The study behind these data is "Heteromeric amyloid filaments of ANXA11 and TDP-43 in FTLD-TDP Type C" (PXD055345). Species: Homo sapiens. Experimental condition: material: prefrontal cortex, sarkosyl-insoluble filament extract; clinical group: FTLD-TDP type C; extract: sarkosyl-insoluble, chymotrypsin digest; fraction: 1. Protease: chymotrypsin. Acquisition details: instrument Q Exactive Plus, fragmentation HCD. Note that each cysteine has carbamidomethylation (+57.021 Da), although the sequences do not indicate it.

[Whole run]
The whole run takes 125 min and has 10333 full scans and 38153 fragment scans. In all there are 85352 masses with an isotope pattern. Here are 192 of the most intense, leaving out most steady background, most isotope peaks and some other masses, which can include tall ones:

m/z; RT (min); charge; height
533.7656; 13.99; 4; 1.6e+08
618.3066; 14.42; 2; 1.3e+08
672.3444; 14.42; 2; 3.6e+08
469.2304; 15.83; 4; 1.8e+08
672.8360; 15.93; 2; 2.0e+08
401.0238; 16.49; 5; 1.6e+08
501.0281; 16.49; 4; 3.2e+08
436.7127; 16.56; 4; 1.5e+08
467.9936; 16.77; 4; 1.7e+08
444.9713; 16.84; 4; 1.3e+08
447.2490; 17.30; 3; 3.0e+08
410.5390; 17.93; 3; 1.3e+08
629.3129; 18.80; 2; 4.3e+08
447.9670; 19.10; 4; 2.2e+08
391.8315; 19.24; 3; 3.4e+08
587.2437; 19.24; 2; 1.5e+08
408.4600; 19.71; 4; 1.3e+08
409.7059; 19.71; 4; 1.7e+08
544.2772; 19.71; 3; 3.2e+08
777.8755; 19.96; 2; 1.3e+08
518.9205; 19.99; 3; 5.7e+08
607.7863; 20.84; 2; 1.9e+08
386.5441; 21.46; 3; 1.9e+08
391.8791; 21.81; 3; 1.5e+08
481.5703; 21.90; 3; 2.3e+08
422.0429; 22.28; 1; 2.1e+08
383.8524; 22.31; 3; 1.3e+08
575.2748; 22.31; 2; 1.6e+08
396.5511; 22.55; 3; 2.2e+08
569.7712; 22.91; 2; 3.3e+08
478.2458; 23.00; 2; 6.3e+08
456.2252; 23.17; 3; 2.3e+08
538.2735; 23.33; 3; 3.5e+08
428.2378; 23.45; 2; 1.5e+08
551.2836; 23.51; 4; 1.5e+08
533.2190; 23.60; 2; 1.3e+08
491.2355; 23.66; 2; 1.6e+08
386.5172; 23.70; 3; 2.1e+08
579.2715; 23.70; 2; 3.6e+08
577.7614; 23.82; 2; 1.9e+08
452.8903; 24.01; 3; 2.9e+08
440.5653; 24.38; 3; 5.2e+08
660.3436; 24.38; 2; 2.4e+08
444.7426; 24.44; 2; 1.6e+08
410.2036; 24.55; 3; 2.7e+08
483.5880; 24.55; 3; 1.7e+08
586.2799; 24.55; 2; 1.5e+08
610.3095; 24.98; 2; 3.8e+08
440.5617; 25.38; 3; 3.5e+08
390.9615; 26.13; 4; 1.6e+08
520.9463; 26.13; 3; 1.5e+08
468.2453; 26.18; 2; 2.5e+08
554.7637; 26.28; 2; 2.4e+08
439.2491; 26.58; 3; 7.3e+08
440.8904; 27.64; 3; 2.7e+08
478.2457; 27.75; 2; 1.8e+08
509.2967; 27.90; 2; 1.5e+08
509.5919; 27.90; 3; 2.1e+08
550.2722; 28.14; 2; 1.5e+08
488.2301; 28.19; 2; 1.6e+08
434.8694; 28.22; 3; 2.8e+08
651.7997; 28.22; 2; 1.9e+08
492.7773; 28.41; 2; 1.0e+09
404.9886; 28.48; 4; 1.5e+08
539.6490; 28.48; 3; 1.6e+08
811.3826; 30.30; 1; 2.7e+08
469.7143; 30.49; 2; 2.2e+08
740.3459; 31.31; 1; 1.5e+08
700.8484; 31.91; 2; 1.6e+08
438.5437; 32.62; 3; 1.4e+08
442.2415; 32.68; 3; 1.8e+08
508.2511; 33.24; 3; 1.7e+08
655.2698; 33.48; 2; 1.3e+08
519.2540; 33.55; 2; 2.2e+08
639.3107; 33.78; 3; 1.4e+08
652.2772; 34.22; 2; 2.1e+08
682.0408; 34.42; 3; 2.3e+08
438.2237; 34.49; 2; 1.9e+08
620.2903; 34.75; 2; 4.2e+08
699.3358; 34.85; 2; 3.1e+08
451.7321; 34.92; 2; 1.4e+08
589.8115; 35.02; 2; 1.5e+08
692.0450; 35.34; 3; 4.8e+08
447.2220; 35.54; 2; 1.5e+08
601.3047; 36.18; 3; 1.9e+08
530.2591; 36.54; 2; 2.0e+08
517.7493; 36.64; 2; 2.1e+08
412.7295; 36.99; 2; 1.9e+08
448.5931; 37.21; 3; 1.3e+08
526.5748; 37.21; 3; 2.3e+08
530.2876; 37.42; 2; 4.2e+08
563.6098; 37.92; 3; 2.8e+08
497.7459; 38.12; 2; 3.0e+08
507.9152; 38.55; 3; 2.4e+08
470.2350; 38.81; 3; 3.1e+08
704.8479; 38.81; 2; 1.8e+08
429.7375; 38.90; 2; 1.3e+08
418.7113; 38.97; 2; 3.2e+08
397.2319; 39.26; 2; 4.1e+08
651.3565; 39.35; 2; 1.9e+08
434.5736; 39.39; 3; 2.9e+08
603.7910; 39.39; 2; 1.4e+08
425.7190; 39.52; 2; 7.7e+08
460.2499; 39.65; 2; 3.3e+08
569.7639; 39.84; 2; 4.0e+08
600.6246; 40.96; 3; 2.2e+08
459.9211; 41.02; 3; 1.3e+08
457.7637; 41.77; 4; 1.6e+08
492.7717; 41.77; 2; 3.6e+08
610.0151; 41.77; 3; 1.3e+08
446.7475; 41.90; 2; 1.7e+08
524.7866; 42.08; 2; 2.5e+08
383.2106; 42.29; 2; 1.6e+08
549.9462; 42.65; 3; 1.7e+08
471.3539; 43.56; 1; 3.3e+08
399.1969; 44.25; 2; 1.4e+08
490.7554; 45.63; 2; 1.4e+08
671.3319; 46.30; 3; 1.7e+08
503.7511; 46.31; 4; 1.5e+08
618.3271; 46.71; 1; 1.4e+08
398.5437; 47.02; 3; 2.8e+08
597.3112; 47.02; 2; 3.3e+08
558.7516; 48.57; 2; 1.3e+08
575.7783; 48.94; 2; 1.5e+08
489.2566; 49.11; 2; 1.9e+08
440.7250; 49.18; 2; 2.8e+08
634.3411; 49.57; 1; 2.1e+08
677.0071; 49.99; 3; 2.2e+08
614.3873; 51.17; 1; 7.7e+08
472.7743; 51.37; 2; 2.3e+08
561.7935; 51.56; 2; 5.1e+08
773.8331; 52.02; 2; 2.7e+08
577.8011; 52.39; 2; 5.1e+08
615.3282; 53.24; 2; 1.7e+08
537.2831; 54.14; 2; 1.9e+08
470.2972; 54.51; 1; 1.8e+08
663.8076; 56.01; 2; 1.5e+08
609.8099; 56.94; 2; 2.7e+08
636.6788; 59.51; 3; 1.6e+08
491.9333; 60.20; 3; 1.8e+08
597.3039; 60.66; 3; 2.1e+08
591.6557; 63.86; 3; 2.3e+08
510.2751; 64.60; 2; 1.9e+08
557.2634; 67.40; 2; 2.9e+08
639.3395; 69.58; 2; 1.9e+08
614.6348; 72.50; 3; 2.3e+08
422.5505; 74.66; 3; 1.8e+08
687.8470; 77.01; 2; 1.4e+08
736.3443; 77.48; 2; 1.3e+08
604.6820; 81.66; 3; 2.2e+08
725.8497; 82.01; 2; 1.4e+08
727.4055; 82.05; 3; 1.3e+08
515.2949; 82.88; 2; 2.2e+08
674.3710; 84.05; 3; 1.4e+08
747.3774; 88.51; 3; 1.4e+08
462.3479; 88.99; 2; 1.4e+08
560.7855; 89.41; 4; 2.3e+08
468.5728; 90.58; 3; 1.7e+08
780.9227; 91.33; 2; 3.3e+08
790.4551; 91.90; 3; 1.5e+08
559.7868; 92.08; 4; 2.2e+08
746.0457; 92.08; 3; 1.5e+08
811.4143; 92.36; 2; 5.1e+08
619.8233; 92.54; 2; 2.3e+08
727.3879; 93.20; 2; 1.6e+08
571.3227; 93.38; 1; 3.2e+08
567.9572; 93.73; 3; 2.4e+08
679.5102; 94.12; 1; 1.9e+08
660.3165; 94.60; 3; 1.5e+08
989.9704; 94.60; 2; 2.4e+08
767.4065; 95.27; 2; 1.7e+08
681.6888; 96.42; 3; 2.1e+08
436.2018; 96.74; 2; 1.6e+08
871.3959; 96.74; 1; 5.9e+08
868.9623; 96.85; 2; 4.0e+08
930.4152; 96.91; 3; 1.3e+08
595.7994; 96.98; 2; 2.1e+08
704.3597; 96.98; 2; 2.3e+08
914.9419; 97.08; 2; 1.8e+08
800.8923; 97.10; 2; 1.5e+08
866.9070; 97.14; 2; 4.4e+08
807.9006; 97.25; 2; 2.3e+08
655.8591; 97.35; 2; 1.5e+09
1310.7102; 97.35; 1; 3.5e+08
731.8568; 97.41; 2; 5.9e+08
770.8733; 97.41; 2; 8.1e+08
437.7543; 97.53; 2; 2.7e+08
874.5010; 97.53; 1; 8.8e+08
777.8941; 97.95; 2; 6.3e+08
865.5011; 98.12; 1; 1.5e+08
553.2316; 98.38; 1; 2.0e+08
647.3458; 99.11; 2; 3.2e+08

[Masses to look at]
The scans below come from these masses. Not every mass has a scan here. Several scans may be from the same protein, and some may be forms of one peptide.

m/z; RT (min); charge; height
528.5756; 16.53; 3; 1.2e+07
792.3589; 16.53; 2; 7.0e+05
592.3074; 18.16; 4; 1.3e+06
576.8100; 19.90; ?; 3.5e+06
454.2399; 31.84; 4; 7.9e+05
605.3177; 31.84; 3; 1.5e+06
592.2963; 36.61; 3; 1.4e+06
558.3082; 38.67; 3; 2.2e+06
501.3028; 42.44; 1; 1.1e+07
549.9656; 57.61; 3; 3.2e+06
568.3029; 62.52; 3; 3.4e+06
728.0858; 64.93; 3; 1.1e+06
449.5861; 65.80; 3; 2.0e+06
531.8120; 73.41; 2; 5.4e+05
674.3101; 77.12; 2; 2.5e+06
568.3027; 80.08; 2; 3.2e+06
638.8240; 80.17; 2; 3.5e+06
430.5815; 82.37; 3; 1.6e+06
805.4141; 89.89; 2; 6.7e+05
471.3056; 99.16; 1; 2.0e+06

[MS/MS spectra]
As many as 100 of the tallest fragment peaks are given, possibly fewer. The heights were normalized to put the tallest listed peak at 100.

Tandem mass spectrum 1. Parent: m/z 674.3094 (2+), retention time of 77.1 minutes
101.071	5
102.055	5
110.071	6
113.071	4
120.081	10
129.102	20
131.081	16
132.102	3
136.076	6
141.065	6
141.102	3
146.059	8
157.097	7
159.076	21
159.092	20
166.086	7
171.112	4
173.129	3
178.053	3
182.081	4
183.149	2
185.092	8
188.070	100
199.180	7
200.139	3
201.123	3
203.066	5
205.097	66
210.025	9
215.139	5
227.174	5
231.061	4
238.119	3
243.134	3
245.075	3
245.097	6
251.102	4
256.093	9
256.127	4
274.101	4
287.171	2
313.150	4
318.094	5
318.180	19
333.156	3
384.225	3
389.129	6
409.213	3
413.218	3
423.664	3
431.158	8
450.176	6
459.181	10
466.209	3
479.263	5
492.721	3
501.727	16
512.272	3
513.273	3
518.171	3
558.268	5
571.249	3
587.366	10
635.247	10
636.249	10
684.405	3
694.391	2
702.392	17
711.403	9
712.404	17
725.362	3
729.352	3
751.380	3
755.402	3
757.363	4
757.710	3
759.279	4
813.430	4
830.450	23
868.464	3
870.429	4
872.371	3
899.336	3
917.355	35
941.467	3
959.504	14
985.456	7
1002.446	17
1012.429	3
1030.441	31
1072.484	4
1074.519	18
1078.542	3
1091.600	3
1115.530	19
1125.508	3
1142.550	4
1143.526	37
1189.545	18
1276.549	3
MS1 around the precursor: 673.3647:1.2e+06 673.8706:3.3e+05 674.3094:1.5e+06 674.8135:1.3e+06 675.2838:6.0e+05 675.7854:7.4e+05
Candidate peptides:
* ASDDEQDRILW 99%
Source protein: Calcium-dependent secretion activator 1 (CADPS, Q9ULU8) (or a close relative)
Peak identities:
205.10 y1
318.18 y2
587.37 y4
702.39 y5
830.45 y6
1074.52 y8
1189.55 y9
159.08 b2
274.10 b3
389.13 b4
518.17 b5
917.36 b8
459.18 b8++
1030.44 b9
1143.53 b10
813.43 y6-NH3
141.07 b2-H2O
256.09 b3-H2O
450.18 b8-H2O++
1012.43 b9-H2O
1125.51 b10-H2O
131.08 a2
1002.45 a9
1115.53 a10
199.18 internal-IL-CO
203.07 internal-SD
227.17 internal-IL
231.06 internal-DD
245.08 internal-DE
318.09 internal-SDD
513.27 internal-QDRI
101.07 immonium Q
102.06 immonium E
159.09 immonium W

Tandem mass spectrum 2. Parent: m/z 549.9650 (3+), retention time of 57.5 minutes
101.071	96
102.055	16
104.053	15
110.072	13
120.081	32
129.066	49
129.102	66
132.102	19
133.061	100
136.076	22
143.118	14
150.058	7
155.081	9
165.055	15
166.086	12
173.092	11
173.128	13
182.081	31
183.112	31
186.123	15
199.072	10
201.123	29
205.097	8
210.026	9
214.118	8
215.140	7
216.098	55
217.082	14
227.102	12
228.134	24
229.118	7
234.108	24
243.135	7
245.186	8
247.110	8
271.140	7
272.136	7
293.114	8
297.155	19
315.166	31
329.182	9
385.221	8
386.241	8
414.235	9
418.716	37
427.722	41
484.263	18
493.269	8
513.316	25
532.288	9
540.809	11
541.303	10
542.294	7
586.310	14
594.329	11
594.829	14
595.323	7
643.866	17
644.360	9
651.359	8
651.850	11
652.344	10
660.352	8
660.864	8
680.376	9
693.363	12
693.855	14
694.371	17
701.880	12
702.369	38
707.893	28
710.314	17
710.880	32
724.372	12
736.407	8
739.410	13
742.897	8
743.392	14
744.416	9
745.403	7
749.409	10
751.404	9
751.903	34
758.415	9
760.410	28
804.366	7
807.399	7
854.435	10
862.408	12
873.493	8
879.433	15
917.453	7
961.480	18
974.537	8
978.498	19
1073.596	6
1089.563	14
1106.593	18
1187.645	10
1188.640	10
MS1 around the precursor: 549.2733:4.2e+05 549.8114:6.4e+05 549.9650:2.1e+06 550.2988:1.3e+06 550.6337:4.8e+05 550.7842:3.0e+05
Candidate peptides:
* GAVTNVKVIRDFNTN 99%
Source protein: ELAV-like protein 2 (ELAVL2, Q12926) (or a close relative)
Peak identities:
133.06 y1
234.11 y2
879.43 y7
978.50 y8
1106.59 y9
660.35 y11++
710.88 y12++
760.41 y13++
129.07 b2
228.13 b3
329.18 b4
542.29 b6
707.89 b13++
758.42 b14++
216.10 y2-H2O
217.08 y2-NH3
862.41 y7-NH3
961.48 y8-NH3
1089.56 y9-NH3
1187.65 y10-H2O
1188.64 y10-NH3
594.33 y10-H2O++
701.88 y12-H2O++
702.37 y12-NH3++
751.40 y13-H2O++
751.90 y13-NH3++
749.41 b14-H2O++
101.07 a2
173.13 internal-VT-CO
183.11 internal-VT-H2O
186.12 internal-NV-CO
201.12 internal-VT
214.12 internal-NV
272.14 internal-RD
297.16 internal-VTN-H2O
315.17 internal-VTN
385.22 internal-IRD
414.24 internal-VTNV
532.29 internal-IRDF
120.08 immonium F
594.83 y10-H2O++ M+1

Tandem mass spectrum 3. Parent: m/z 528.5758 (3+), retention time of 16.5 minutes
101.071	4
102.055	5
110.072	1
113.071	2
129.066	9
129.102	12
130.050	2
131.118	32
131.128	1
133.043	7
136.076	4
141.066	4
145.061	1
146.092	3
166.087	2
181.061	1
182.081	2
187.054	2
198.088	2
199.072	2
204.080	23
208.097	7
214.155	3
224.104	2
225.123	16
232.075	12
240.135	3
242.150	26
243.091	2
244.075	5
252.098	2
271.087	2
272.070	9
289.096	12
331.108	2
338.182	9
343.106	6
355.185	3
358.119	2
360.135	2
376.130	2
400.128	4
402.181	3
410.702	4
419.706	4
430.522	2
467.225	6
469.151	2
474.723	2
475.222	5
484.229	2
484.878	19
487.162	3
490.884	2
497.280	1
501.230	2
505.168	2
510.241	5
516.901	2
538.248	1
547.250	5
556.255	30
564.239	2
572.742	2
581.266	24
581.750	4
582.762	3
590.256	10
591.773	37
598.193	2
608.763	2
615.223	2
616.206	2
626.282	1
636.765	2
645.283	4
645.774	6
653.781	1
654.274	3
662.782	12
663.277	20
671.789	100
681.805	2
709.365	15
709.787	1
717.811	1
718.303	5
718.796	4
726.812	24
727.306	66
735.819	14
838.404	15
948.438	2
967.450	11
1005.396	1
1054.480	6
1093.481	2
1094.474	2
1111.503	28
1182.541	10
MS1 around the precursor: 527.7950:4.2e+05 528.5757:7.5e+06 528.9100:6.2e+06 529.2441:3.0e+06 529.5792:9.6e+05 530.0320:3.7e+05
Candidate peptides:
* IQCAGSEEKNERY 99%
Source protein: Rho guanine nucleotide exchange factor 7 (ARHGEF7, Q14155)
Peak identities:
182.08 y1
338.18 y2
467.23 y3
581.27 y4
709.37 y5
355.19 y5++
838.40 y6
419.71 y6++
967.45 y7
484.23 y7++
1054.48 y8
1111.50 y9
556.26 y9++
1182.54 y10
591.77 y10++
671.79 y11++
735.82 y12++
490.88 y12+++
242.15 b2
402.18 b3
564.24 y4-NH3
410.70 y6-H2O++
475.22 y7-H2O++
1094.47 y9-NH3
547.25 y9-H2O++
582.76 y10-H2O++
662.78 y11-H2O++
663.28 y11-NH3++
726.81 y12-H2O++
727.31 y12-NH3++
225.12 b2-NH3
214.16 a2
129.07 internal-AG
145.06 internal-GS
204.08 internal-CA-CO
232.08 internal-CA
289.10 internal-QC
360.14 internal-QCA
376.13 internal-CAGS
501.23 internal-EEKN
101.07 immonium Q
102.06 immonium E
133.04 immonium C(cam)
136.08 immonium Y

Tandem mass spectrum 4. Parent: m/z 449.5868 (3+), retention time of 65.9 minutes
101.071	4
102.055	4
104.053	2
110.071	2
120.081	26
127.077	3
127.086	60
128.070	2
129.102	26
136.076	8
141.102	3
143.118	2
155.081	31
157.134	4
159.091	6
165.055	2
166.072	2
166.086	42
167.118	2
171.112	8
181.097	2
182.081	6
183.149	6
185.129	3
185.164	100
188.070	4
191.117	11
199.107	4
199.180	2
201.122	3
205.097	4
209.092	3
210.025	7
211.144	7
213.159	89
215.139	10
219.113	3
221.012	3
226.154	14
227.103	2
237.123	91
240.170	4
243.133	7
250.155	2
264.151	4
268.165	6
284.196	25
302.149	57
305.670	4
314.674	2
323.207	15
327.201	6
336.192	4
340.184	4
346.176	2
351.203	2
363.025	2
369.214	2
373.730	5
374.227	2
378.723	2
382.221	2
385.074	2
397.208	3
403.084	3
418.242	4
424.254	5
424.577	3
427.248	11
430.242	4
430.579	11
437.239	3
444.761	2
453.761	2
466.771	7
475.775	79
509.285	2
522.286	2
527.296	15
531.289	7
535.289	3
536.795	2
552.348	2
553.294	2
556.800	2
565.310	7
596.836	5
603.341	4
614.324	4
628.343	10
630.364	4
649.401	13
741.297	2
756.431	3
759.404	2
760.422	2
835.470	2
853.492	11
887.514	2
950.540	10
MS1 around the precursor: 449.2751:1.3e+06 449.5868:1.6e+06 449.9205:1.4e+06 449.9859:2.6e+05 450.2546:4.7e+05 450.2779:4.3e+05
Candidate peptides:
* GPLEPPKTPKPW 99%
Source protein: Rho guanine nucleotide exchange factor 7 (ARHGEF7, Q14155)
Peak identities:
205.10 y1
302.15 y2
430.24 y3
527.30 y4
264.15 y4++
628.34 y5
314.67 y5++
756.43 y6
378.72 y6++
853.49 y7
427.25 y7++
950.54 y8
475.78 y8++
596.84 y10++
430.58 y11+++
155.08 b2
268.17 b3
397.21 b4
509.29 y4-H2O
305.67 y5-H2O++
418.24 y7-H2O++
466.77 y8-H2O++
531.29 y9-H2O++
250.16 b3-H2O
351.20 b7-H2O++
127.09 a2
240.17 a3
369.21 a4
323.21 internal-PPK
327.20 internal-PKT
340.18 internal-PLE
424.25 internal-PPKT
437.24 internal-PLEP
552.35 internal-PKTPK
649.40 internal-PPKTPK
102.06 immonium E
159.09 immonium W

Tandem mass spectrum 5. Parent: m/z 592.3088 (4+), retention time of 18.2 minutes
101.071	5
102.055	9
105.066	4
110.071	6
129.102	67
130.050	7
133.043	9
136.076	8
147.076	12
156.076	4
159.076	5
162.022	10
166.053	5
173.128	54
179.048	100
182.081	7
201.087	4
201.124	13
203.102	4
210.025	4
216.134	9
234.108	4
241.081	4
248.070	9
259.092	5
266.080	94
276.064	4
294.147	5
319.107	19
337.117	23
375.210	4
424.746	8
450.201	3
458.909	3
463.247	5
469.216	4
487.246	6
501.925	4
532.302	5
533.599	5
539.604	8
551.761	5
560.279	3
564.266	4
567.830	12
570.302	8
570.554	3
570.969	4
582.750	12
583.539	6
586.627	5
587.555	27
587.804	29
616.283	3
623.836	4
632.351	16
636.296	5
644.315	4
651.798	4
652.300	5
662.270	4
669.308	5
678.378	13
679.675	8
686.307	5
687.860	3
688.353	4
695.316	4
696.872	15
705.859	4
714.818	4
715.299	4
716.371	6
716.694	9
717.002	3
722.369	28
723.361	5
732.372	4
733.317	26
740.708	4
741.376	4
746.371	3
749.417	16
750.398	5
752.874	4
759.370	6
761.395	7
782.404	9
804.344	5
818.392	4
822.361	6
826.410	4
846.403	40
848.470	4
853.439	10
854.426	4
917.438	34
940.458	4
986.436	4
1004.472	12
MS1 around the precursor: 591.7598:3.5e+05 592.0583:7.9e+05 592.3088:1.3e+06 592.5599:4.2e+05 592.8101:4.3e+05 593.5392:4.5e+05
Candidate peptides: none found

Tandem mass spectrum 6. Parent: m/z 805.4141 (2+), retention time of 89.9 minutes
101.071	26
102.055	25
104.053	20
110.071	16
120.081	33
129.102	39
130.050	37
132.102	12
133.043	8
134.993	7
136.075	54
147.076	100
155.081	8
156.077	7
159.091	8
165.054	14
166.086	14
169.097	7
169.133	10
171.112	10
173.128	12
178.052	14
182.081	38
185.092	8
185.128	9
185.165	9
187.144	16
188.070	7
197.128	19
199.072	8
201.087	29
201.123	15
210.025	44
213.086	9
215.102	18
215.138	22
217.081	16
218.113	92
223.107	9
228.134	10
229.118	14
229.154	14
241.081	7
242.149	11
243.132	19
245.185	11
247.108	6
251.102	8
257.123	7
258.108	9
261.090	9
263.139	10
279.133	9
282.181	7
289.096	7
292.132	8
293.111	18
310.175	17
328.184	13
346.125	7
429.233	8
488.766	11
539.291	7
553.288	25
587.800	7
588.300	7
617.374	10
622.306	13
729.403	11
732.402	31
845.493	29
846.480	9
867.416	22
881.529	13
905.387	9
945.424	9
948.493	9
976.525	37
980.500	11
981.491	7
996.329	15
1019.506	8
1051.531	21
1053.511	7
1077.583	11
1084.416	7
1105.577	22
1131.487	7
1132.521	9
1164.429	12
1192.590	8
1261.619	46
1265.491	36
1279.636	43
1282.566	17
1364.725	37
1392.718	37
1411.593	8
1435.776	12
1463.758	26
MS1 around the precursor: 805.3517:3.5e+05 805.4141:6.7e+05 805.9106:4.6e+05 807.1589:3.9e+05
Candidate peptides:
* VVRYVDLMESSIAQ 99%
Source protein: Calcium-dependent secretion activator 1 (CADPS, Q9ULU8) (or a close relative)
Peak identities:
147.08 y1
218.11 y2
617.37 b5
732.40 b6
845.49 b7
976.53 b8
488.77 b8++
1105.58 b9
553.29 b9++
1192.59 b10
1279.64 b11
1392.72 b12
1463.76 b13
130.05 y1-NH3
201.09 y2-NH3
587.80 b10-H2O++
588.30 b10-NH3++
1261.62 b11-H2O
1364.73 a12
328.18 internal-VDL
101.07 immonium Q
102.06 immonium E
104.05 immonium M
136.08 immonium Y

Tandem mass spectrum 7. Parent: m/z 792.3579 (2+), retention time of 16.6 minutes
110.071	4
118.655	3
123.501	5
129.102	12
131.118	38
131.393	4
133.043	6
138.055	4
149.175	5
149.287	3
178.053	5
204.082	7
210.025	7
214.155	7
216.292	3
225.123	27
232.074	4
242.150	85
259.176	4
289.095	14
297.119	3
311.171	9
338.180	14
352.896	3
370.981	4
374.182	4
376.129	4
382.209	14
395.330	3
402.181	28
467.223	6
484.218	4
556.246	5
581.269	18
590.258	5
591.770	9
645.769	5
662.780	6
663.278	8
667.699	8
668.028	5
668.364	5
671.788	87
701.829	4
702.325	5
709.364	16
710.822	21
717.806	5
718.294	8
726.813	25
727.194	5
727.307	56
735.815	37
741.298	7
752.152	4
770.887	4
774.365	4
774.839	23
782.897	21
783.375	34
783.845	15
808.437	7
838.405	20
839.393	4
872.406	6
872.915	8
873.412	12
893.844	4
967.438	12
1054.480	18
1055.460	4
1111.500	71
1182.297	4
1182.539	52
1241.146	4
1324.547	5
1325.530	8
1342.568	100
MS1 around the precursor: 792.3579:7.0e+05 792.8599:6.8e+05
Same neutral mass as scan 3, at another charge and at about the same time. Recurring here: that scan's y7, y8, y9, y9++, y10, y10++, y11++ and y12++.
Candidate peptides:
* IQCAGSEEKNERY 99%
Source protein: Rho guanine nucleotide exchange factor 7 (ARHGEF7, Q14155)
Peak identities:
338.18 y2
467.22 y3
581.27 y4
709.36 y5
838.41 y6
967.44 y7
1054.48 y8
1111.50 y9
556.25 y9++
1182.54 y10
591.77 y10++
1342.57 y11
671.79 y11++
735.82 y12++
242.15 b2
402.18 b3
701.83 b12++
1324.55 y11-H2O
1325.53 y11-NH3
662.78 y11-H2O++
663.28 y11-NH3++
726.81 y12-H2O++
727.31 y12-NH3++
225.12 b2-NH3
214.16 a2
374.18 a3
783.85 p-NH3++
204.08 internal-CA-CO
232.07 internal-CA
289.10 internal-QC
376.13 internal-CAGS
133.04 immonium C(cam)

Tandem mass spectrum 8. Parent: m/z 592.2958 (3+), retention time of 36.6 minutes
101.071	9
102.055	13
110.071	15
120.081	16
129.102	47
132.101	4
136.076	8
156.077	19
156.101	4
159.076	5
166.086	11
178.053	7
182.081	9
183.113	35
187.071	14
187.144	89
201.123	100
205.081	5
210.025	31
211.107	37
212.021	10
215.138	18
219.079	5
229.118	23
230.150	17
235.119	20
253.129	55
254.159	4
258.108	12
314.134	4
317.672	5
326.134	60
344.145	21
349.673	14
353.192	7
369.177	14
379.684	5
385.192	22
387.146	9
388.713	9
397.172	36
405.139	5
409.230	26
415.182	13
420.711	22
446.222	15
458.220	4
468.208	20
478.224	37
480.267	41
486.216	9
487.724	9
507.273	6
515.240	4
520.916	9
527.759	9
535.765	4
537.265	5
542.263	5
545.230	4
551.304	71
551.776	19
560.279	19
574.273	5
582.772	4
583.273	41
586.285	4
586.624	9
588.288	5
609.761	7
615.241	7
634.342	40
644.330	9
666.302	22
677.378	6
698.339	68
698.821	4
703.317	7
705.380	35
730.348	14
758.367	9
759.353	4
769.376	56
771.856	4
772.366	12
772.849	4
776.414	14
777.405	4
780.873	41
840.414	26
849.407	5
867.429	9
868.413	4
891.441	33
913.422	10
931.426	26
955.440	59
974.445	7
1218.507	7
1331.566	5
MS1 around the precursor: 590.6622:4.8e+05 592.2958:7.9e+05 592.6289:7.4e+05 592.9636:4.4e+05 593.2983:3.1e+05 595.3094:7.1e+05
Candidate peptides:
* TITKLEDSENHRNAF 99%
Source protein: Rho guanine nucleotide exchange factor 7 (ARHGEF7, Q14155)
Peak identities:
166.09 y1
507.27 y4
644.33 y5
758.37 y6
379.68 y6++
974.45 y8
487.72 y8++
545.23 y9++
1218.51 y10
609.76 y10++
666.30 y11++
730.35 y12++
780.87 y13++
520.92 y13+++
215.14 b2
771.86 y13-H2O++
772.37 y13-NH3++
187.14 a2
586.29 p-H2O+++
586.62 p-NH3+++
102.06 immonium E
110.07 immonium H
120.08 immonium F

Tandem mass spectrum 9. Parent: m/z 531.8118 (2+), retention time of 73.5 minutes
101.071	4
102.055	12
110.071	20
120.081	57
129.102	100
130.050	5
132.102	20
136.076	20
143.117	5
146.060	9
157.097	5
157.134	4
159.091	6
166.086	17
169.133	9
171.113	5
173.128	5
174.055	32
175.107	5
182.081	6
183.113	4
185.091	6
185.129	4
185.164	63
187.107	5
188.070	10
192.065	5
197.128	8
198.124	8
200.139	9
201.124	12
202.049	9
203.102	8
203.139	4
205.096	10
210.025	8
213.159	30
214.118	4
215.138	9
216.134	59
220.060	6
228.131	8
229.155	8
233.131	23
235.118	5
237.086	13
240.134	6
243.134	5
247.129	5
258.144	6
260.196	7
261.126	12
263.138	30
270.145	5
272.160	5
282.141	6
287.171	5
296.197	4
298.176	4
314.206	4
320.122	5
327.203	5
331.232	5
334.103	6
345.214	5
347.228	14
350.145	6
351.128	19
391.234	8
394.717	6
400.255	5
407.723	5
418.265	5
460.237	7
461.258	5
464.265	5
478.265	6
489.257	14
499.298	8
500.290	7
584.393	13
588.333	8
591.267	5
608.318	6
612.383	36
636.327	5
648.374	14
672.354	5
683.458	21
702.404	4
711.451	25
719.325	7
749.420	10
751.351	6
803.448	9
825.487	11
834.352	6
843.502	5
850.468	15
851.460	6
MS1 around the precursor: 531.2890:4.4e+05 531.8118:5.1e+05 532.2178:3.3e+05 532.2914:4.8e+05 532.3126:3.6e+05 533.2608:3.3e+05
Candidate peptides:
* VLTTGLSKPF 99%
Source protein: Rho guanine nucleotide exchange factor 7 (ARHGEF7, Q14155)
Peak identities:
166.09 y1
263.14 y2
391.23 y3
478.27 y4
648.37 y6
749.42 y7
850.47 y8
213.16 b2
314.21 b3
287.17 y5-H2O++
296.20 b3-H2O
185.16 a2
240.13 internal-GLS-H2O
258.14 internal-GLS
272.16 internal-TGL
120.08 immonium F

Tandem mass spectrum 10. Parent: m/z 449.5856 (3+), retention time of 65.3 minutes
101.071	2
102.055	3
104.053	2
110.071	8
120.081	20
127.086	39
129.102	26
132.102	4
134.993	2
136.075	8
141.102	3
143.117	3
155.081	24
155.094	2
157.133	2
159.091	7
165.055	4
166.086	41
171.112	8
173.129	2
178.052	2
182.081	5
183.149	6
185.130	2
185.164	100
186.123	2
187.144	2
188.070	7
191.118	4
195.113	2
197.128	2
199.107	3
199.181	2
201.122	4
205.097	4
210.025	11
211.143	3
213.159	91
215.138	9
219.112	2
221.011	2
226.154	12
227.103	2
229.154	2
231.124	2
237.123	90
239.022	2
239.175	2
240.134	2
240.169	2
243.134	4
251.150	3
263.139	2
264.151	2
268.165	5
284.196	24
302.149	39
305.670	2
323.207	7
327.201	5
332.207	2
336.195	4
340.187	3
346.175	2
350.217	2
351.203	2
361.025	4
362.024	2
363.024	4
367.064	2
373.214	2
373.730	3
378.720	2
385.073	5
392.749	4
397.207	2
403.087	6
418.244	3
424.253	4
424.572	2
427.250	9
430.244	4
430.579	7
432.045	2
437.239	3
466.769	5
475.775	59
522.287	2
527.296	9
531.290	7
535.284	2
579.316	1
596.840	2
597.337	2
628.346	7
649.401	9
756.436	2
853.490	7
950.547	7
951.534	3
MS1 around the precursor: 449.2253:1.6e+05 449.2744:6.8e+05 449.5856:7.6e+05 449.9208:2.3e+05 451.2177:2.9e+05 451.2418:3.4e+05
The same precursor as scan 4. The peaks in common include that scan's y6, y6++, y7, y7++, y8, y8++, y10++ and y11+++.
Candidate peptides:
* GPLEPPKTPKPW 99%
Source protein: Rho guanine nucleotide exchange factor 7 (ARHGEF7, Q14155)
Peak identities:
205.10 y1
302.15 y2
430.24 y3
527.30 y4
264.15 y4++
628.35 y5
756.44 y6
378.72 y6++
853.49 y7
427.25 y7++
950.55 y8
475.78 y8++
596.84 y10++
430.58 y11+++
155.08 b2
268.17 b3
397.21 b4
305.67 y5-H2O++
418.24 y7-H2O++
466.77 y8-H2O++
531.29 y9-H2O++
351.20 b7-H2O++
127.09 a2
240.17 a3
323.21 internal-PPK
327.20 internal-PKT
340.19 internal-PLE
424.25 internal-PPKT
437.24 internal-PLEP
649.40 internal-PPKTPK
102.06 immonium E
159.09 immonium W
597.34 y10++ M+1

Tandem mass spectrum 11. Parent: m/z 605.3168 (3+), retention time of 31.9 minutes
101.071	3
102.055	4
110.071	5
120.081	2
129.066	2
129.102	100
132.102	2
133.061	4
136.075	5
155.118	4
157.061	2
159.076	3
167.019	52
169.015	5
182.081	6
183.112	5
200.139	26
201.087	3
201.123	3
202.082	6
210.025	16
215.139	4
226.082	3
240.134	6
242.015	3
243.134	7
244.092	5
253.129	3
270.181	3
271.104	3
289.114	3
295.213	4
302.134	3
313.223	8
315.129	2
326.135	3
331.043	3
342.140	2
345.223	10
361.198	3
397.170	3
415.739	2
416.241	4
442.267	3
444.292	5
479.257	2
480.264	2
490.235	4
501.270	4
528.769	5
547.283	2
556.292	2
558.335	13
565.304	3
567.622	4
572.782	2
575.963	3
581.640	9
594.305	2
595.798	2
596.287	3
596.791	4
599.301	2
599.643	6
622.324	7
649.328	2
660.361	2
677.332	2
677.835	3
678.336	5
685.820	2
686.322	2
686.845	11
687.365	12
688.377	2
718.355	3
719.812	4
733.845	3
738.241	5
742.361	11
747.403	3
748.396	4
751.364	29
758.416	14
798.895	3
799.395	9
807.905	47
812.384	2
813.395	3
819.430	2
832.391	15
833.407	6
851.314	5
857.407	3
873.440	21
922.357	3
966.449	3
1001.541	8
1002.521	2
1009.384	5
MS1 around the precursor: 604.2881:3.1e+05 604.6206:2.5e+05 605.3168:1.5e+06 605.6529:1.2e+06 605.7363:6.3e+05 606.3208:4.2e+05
Candidate peptides:
* AKIEENQKDAENVGRL 99%
Source protein: Calcium-dependent secretion activator 1 (CADPS, Q9ULU8)
Peak identities:
132.10 y1
345.22 y3
444.29 y4
558.34 y5
758.42 y7
873.44 y8
1001.54 y9
501.27 y9++
565.30 y10++
622.32 y11++
686.85 y12++
751.36 y13++
807.91 y14++
581.64 y15+++
200.14 b2
313.22 b3
442.27 b4
528.77 b9++
685.82 b12++
556.29 y10-H2O++
677.84 y12-H2O++
678.34 y12-NH3++
742.36 y13-H2O++
798.90 y14-H2O++
799.40 y14-NH3++
183.11 b2-NH3
295.21 b3-H2O
833.41 b15-NH3++
599.64 p-NH3+++
201.09 internal-AE
215.14 internal-IE-CO
226.08 internal-EN-H2O
243.13 internal-IE
244.09 internal-EN
315.13 internal-AEN
101.07 immonium Q
102.06 immonium E
686.32 b12++ M+1

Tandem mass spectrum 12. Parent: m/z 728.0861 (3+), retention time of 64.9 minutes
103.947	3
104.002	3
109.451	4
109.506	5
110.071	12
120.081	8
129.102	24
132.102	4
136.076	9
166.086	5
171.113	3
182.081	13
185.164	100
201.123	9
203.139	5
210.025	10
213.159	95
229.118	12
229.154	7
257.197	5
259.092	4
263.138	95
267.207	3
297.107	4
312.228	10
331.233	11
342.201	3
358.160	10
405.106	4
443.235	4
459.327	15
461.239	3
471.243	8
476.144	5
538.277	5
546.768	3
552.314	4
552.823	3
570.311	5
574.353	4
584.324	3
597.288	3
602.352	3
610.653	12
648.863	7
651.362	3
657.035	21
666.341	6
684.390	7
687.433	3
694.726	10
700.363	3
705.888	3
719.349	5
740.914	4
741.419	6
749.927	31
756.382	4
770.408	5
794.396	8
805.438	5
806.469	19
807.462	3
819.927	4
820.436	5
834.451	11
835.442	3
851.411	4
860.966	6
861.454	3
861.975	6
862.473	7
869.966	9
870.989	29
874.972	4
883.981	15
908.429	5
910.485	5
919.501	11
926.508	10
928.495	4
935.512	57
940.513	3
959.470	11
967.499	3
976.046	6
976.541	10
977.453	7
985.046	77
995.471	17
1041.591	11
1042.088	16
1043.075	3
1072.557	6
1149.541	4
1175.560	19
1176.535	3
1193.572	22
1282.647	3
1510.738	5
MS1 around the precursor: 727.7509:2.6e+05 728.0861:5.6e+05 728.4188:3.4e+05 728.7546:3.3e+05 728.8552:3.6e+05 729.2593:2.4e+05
Candidate peptides:
* VLVEEIPRNQMGKIDKKAL as its M+1 isotope 99%
Source protein: Malonate--CoA ligase ACSF3, mitochondrial (ACSF3, Q4G176)
Peak identities:
132.10 y1
203.14 y2
331.23 y3
459.33 y4
574.35 y5
687.43 y6
749.93 y13++
806.47 y14++
870.99 y15++
935.51 y16++
985.05 y17++
657.04 y17+++
1041.59 y18++
694.73 y18+++
213.16 b2
312.23 b3
570.31 b5
741.42 y13-NH3++
862.47 y15-NH3++
926.51 y16-H2O++
976.05 y17-H2O++
976.54 y17-NH3++
185.16 a2
201.12 internal-VE-CO
229.12 internal-VE
257.20 internal-KK
259.09 internal-EE
342.20 internal-LVE
358.16 internal-VEE
471.24 internal-LVEE
1042.09 y18++ M+1

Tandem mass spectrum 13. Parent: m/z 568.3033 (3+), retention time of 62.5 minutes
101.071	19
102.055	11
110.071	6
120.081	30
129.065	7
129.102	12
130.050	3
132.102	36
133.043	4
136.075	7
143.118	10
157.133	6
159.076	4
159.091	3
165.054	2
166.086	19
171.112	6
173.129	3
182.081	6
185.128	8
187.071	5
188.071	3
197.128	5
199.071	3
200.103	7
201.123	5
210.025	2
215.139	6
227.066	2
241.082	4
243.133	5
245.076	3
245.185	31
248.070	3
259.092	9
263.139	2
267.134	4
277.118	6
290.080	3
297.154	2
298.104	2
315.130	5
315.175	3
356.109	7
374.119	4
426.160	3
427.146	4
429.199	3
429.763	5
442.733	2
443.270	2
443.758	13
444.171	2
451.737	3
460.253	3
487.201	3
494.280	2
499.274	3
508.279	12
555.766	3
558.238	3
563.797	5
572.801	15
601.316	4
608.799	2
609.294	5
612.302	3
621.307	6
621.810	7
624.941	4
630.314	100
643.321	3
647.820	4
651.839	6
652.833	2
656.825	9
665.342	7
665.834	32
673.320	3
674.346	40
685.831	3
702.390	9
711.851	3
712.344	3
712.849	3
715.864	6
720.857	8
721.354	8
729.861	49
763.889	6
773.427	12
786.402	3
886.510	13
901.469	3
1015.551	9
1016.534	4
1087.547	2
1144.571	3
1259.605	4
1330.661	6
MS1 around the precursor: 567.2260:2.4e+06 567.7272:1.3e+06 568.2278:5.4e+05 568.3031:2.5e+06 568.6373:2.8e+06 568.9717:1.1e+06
Candidate peptides:
* ASRKSTAALEEDAQIL 99%
Source protein: Rho guanine nucleotide exchange factor 7 (ARHGEF7, Q14155)
Peak identities:
132.10 y1
245.19 y2
159.08 b2
315.18 b3
443.27 b4
702.39 b7
773.43 b8
886.51 b9
443.76 b9++
1015.55 b10
508.28 b10++
572.80 b11++
630.31 b12++
1330.66 b13
665.83 b13++
729.86 b14++
786.40 b15++
499.27 b10-H2O++
563.80 b11-H2O++
621.31 b12-H2O++
656.83 b13-H2O++
720.86 b14-H2O++
721.35 b14-NH3++
157.13 internal-AL-CO
185.13 internal-AL
187.07 internal-DA
200.10 internal-AQ
215.14 internal-LE-CO
227.07 internal-ED-H2O
241.08 internal-EE-H2O
243.13 internal-LE
245.08 internal-ED
259.09 internal-EE
315.13 internal-DAQ
356.11 internal-EED-H2O
374.12 internal-EED
444.17 internal-EDAQ
487.20 internal-LEED
101.07 immonium Q
102.06 immonium E
621.81 b12-H2O++ M+1

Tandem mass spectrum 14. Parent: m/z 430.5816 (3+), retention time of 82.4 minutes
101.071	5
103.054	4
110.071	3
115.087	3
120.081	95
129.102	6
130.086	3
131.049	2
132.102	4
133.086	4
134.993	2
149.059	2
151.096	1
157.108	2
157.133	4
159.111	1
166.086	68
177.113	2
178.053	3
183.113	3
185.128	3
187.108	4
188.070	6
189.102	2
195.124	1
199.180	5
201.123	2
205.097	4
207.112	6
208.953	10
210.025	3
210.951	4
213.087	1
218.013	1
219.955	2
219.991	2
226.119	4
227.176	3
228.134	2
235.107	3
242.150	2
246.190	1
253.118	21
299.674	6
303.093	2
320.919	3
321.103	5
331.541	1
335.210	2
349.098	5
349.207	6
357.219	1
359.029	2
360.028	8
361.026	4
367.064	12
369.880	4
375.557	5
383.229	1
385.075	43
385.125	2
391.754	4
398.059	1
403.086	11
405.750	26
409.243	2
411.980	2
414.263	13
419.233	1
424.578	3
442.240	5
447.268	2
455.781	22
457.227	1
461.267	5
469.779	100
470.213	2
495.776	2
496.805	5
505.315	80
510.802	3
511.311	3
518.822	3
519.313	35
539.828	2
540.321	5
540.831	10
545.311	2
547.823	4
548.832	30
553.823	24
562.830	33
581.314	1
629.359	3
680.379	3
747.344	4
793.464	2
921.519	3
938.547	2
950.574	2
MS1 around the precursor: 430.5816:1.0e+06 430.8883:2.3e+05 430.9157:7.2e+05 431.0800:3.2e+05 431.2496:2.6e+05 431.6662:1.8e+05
Candidate peptides:
* RLGDRVLQVSF 99%
Source protein: ELAV-like protein 2 (ELAVL2, Q12926) (or a close relative)
Peak identities:
166.09 y1
253.12 y2
442.24 b4
299.67 b5++
349.21 b6++
405.75 b7++
938.55 b8
469.78 b8++
519.31 b9++
562.83 b10++
235.11 y2-H2O
581.31 b5-NH3
680.38 b6-NH3
793.46 b7-NH3
921.52 b8-NH3
461.27 b8-NH3++
510.80 b9-NH3++
553.82 b10-H2O++
424.58 p-H2O+++
159.11 internal-VS-CO
187.11 internal-VS
228.13 internal-QV
242.15 internal-LQ
101.07 immonium Q
120.08 immonium F

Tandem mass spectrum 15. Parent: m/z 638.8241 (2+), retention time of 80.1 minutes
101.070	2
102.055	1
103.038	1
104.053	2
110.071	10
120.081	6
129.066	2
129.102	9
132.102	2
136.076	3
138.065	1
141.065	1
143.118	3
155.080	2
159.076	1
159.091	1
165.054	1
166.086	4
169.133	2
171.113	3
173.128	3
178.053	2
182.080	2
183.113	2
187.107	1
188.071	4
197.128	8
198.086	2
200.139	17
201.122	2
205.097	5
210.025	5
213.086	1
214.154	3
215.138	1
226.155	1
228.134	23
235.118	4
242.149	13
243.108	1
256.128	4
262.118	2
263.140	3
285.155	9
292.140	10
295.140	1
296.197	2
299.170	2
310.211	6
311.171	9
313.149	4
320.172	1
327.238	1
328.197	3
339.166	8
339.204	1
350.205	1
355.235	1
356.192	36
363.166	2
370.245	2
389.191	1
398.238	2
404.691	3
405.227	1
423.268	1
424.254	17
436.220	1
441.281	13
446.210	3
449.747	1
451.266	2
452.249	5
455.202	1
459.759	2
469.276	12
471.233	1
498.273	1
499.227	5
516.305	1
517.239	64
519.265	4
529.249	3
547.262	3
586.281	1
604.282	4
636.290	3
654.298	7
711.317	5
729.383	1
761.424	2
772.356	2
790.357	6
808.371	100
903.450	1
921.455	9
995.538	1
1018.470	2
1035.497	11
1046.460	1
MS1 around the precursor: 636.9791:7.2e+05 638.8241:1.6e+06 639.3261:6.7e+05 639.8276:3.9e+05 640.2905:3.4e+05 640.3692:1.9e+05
Candidate peptides:
* AGINIPGHPGTGW 99%
Source protein: ELAV-like protein 2 (ELAVL2, Q12926)
Peak identities:
205.10 y1
262.12 y2
363.17 y3
517.24 y5
654.30 y6
711.32 y7
808.37 y8
404.69 y8++
921.46 y9
1035.50 y10
129.07 b2
242.15 b3
356.19 b4
469.28 b5
499.23 y5-H2O
636.29 y6-H2O
790.36 y8-H2O
903.45 y9-H2O
1018.47 y10-NH3
339.17 b4-NH3
451.27 b5-H2O
452.25 b5-NH3
101.07 a2
214.15 a3
328.20 a4
441.28 a5
141.07 internal-GT-H2O
143.12 internal-GI-CO
155.08 internal-PG
159.08 internal-GT
171.11 internal-GI
200.14 internal-IN-CO
228.13 internal-IN
235.12 internal-HP
256.13 internal-PGT
285.16 internal-GIN
292.14 internal-PGH
313.15 internal-PGTG
389.19 internal-PGHP
398.24 internal-GINI
446.21 internal-PGHPG
547.26 internal-PGHPGT
110.07 immonium H
159.09 immonium W

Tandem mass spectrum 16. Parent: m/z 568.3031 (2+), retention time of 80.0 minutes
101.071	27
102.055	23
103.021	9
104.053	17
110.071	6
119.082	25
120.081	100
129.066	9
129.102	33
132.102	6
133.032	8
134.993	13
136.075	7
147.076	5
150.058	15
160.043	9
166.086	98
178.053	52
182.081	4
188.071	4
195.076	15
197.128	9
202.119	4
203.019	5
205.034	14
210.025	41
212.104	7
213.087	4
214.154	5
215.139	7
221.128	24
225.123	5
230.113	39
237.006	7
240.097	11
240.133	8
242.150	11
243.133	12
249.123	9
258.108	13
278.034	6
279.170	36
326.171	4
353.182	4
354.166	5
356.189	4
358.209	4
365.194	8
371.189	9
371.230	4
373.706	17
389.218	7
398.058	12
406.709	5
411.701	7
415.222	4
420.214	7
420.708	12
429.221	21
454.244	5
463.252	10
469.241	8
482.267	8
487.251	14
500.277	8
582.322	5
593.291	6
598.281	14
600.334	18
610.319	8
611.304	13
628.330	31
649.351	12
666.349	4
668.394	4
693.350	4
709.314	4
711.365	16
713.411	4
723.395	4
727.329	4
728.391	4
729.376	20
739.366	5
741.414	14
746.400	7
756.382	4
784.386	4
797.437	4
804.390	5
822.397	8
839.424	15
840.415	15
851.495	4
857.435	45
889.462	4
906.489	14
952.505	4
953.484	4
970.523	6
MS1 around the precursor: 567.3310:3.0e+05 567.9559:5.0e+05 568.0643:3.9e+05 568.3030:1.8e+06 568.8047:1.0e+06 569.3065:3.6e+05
Candidate peptides:
* TQKELEQLF 99%
Source protein: ELAV-like protein 2 (ELAVL2, Q12926) (or a close relative)
Peak identities:
166.09 y1
279.17 y2
649.35 y5
906.49 y7
230.11 b2
358.21 b3
487.25 b4
600.33 b5
729.38 b6
365.19 b6++
857.44 b7
429.22 b7++
970.52 b8
389.22 y3-H2O
889.46 y7-NH3
212.10 b2-H2O
213.09 b2-NH3
469.24 b4-H2O
582.32 b5-H2O
711.37 b6-H2O
356.19 b6-H2O++
839.42 b7-H2O
840.42 b7-NH3
420.21 b7-H2O++
420.71 b7-NH3++
952.51 b8-H2O
953.48 b8-NH3
202.12 a2
214.15 internal-QL-CO
215.14 internal-EL-CO
225.12 internal-EL-H2O
240.10 internal-EQ-H2O
242.15 internal-QL
243.13 internal-EL
258.11 internal-EQ
353.18 internal-LEQ-H2O
371.19 internal-LEQ
371.23 internal-KEL
101.07 immonium Q
102.06 immonium E
120.08 immonium F

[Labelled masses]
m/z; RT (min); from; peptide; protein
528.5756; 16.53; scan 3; IQCAGSEEKNERY; ARHGEF7
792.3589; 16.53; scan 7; IQCAGSEEKNERY; ARHGEF7
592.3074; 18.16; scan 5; no label; -
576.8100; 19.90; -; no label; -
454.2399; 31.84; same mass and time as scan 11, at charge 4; AKIEENQKDAENVGRL; CADPS
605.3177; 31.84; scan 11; AKIEENQKDAENVGRL; CADPS
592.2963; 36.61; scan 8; TITKLEDSENHRNAF; ARHGEF7
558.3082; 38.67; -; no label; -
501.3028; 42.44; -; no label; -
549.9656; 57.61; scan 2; GAVTNVKVIRDFNTN; ELAVL2 (or a close relative)
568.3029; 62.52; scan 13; ASRKSTAALEEDAQIL; ARHGEF7
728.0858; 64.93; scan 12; VLVEEIPRNQMGKIDKKAL as its M+1 isotope; ACSF3
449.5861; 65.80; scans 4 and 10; GPLEPPKTPKPW; ARHGEF7
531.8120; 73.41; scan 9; VLTTGLSKPF; ARHGEF7
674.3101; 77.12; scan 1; ASDDEQDRILW; CADPS (or a close relative)
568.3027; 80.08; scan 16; TQKELEQLF; ELAVL2 (or a close relative)
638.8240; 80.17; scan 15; AGINIPGHPGTGW; ELAVL2
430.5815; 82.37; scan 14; RLGDRVLQVSF; ELAVL2 (or a close relative)
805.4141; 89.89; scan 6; VVRYVDLMESSIAQ; CADPS (or a close relative)
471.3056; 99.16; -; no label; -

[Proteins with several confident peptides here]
- Scans 1, 6 and 11: 3 peptides of Calcium-dependent secretion activator 1 (CADPS, Q9ULU8). These scans cover residues 605-615, 857-872 and 981-994 of its 1353 residues. 2 of the peptides could also come from a close relative.
- Scans 2, 14, 15 and 16: 4 peptides of ELAV-like protein 2 (ELAVL2, Q12926). These scans cover residues 137-145, 264-276, 300-314 and 341-351 of its 359 residues. 3 of the peptides could also come from a close relative.
- Scans 3, 4, 7, 8, 9, 10 and 13: 5 peptides of Rho guanine nucleotide exchange factor 7 (ARHGEF7, Q14155). These scans cover residues 398-407, 488-500, 532-546, 639-650 and 699-714 of its 803 residues.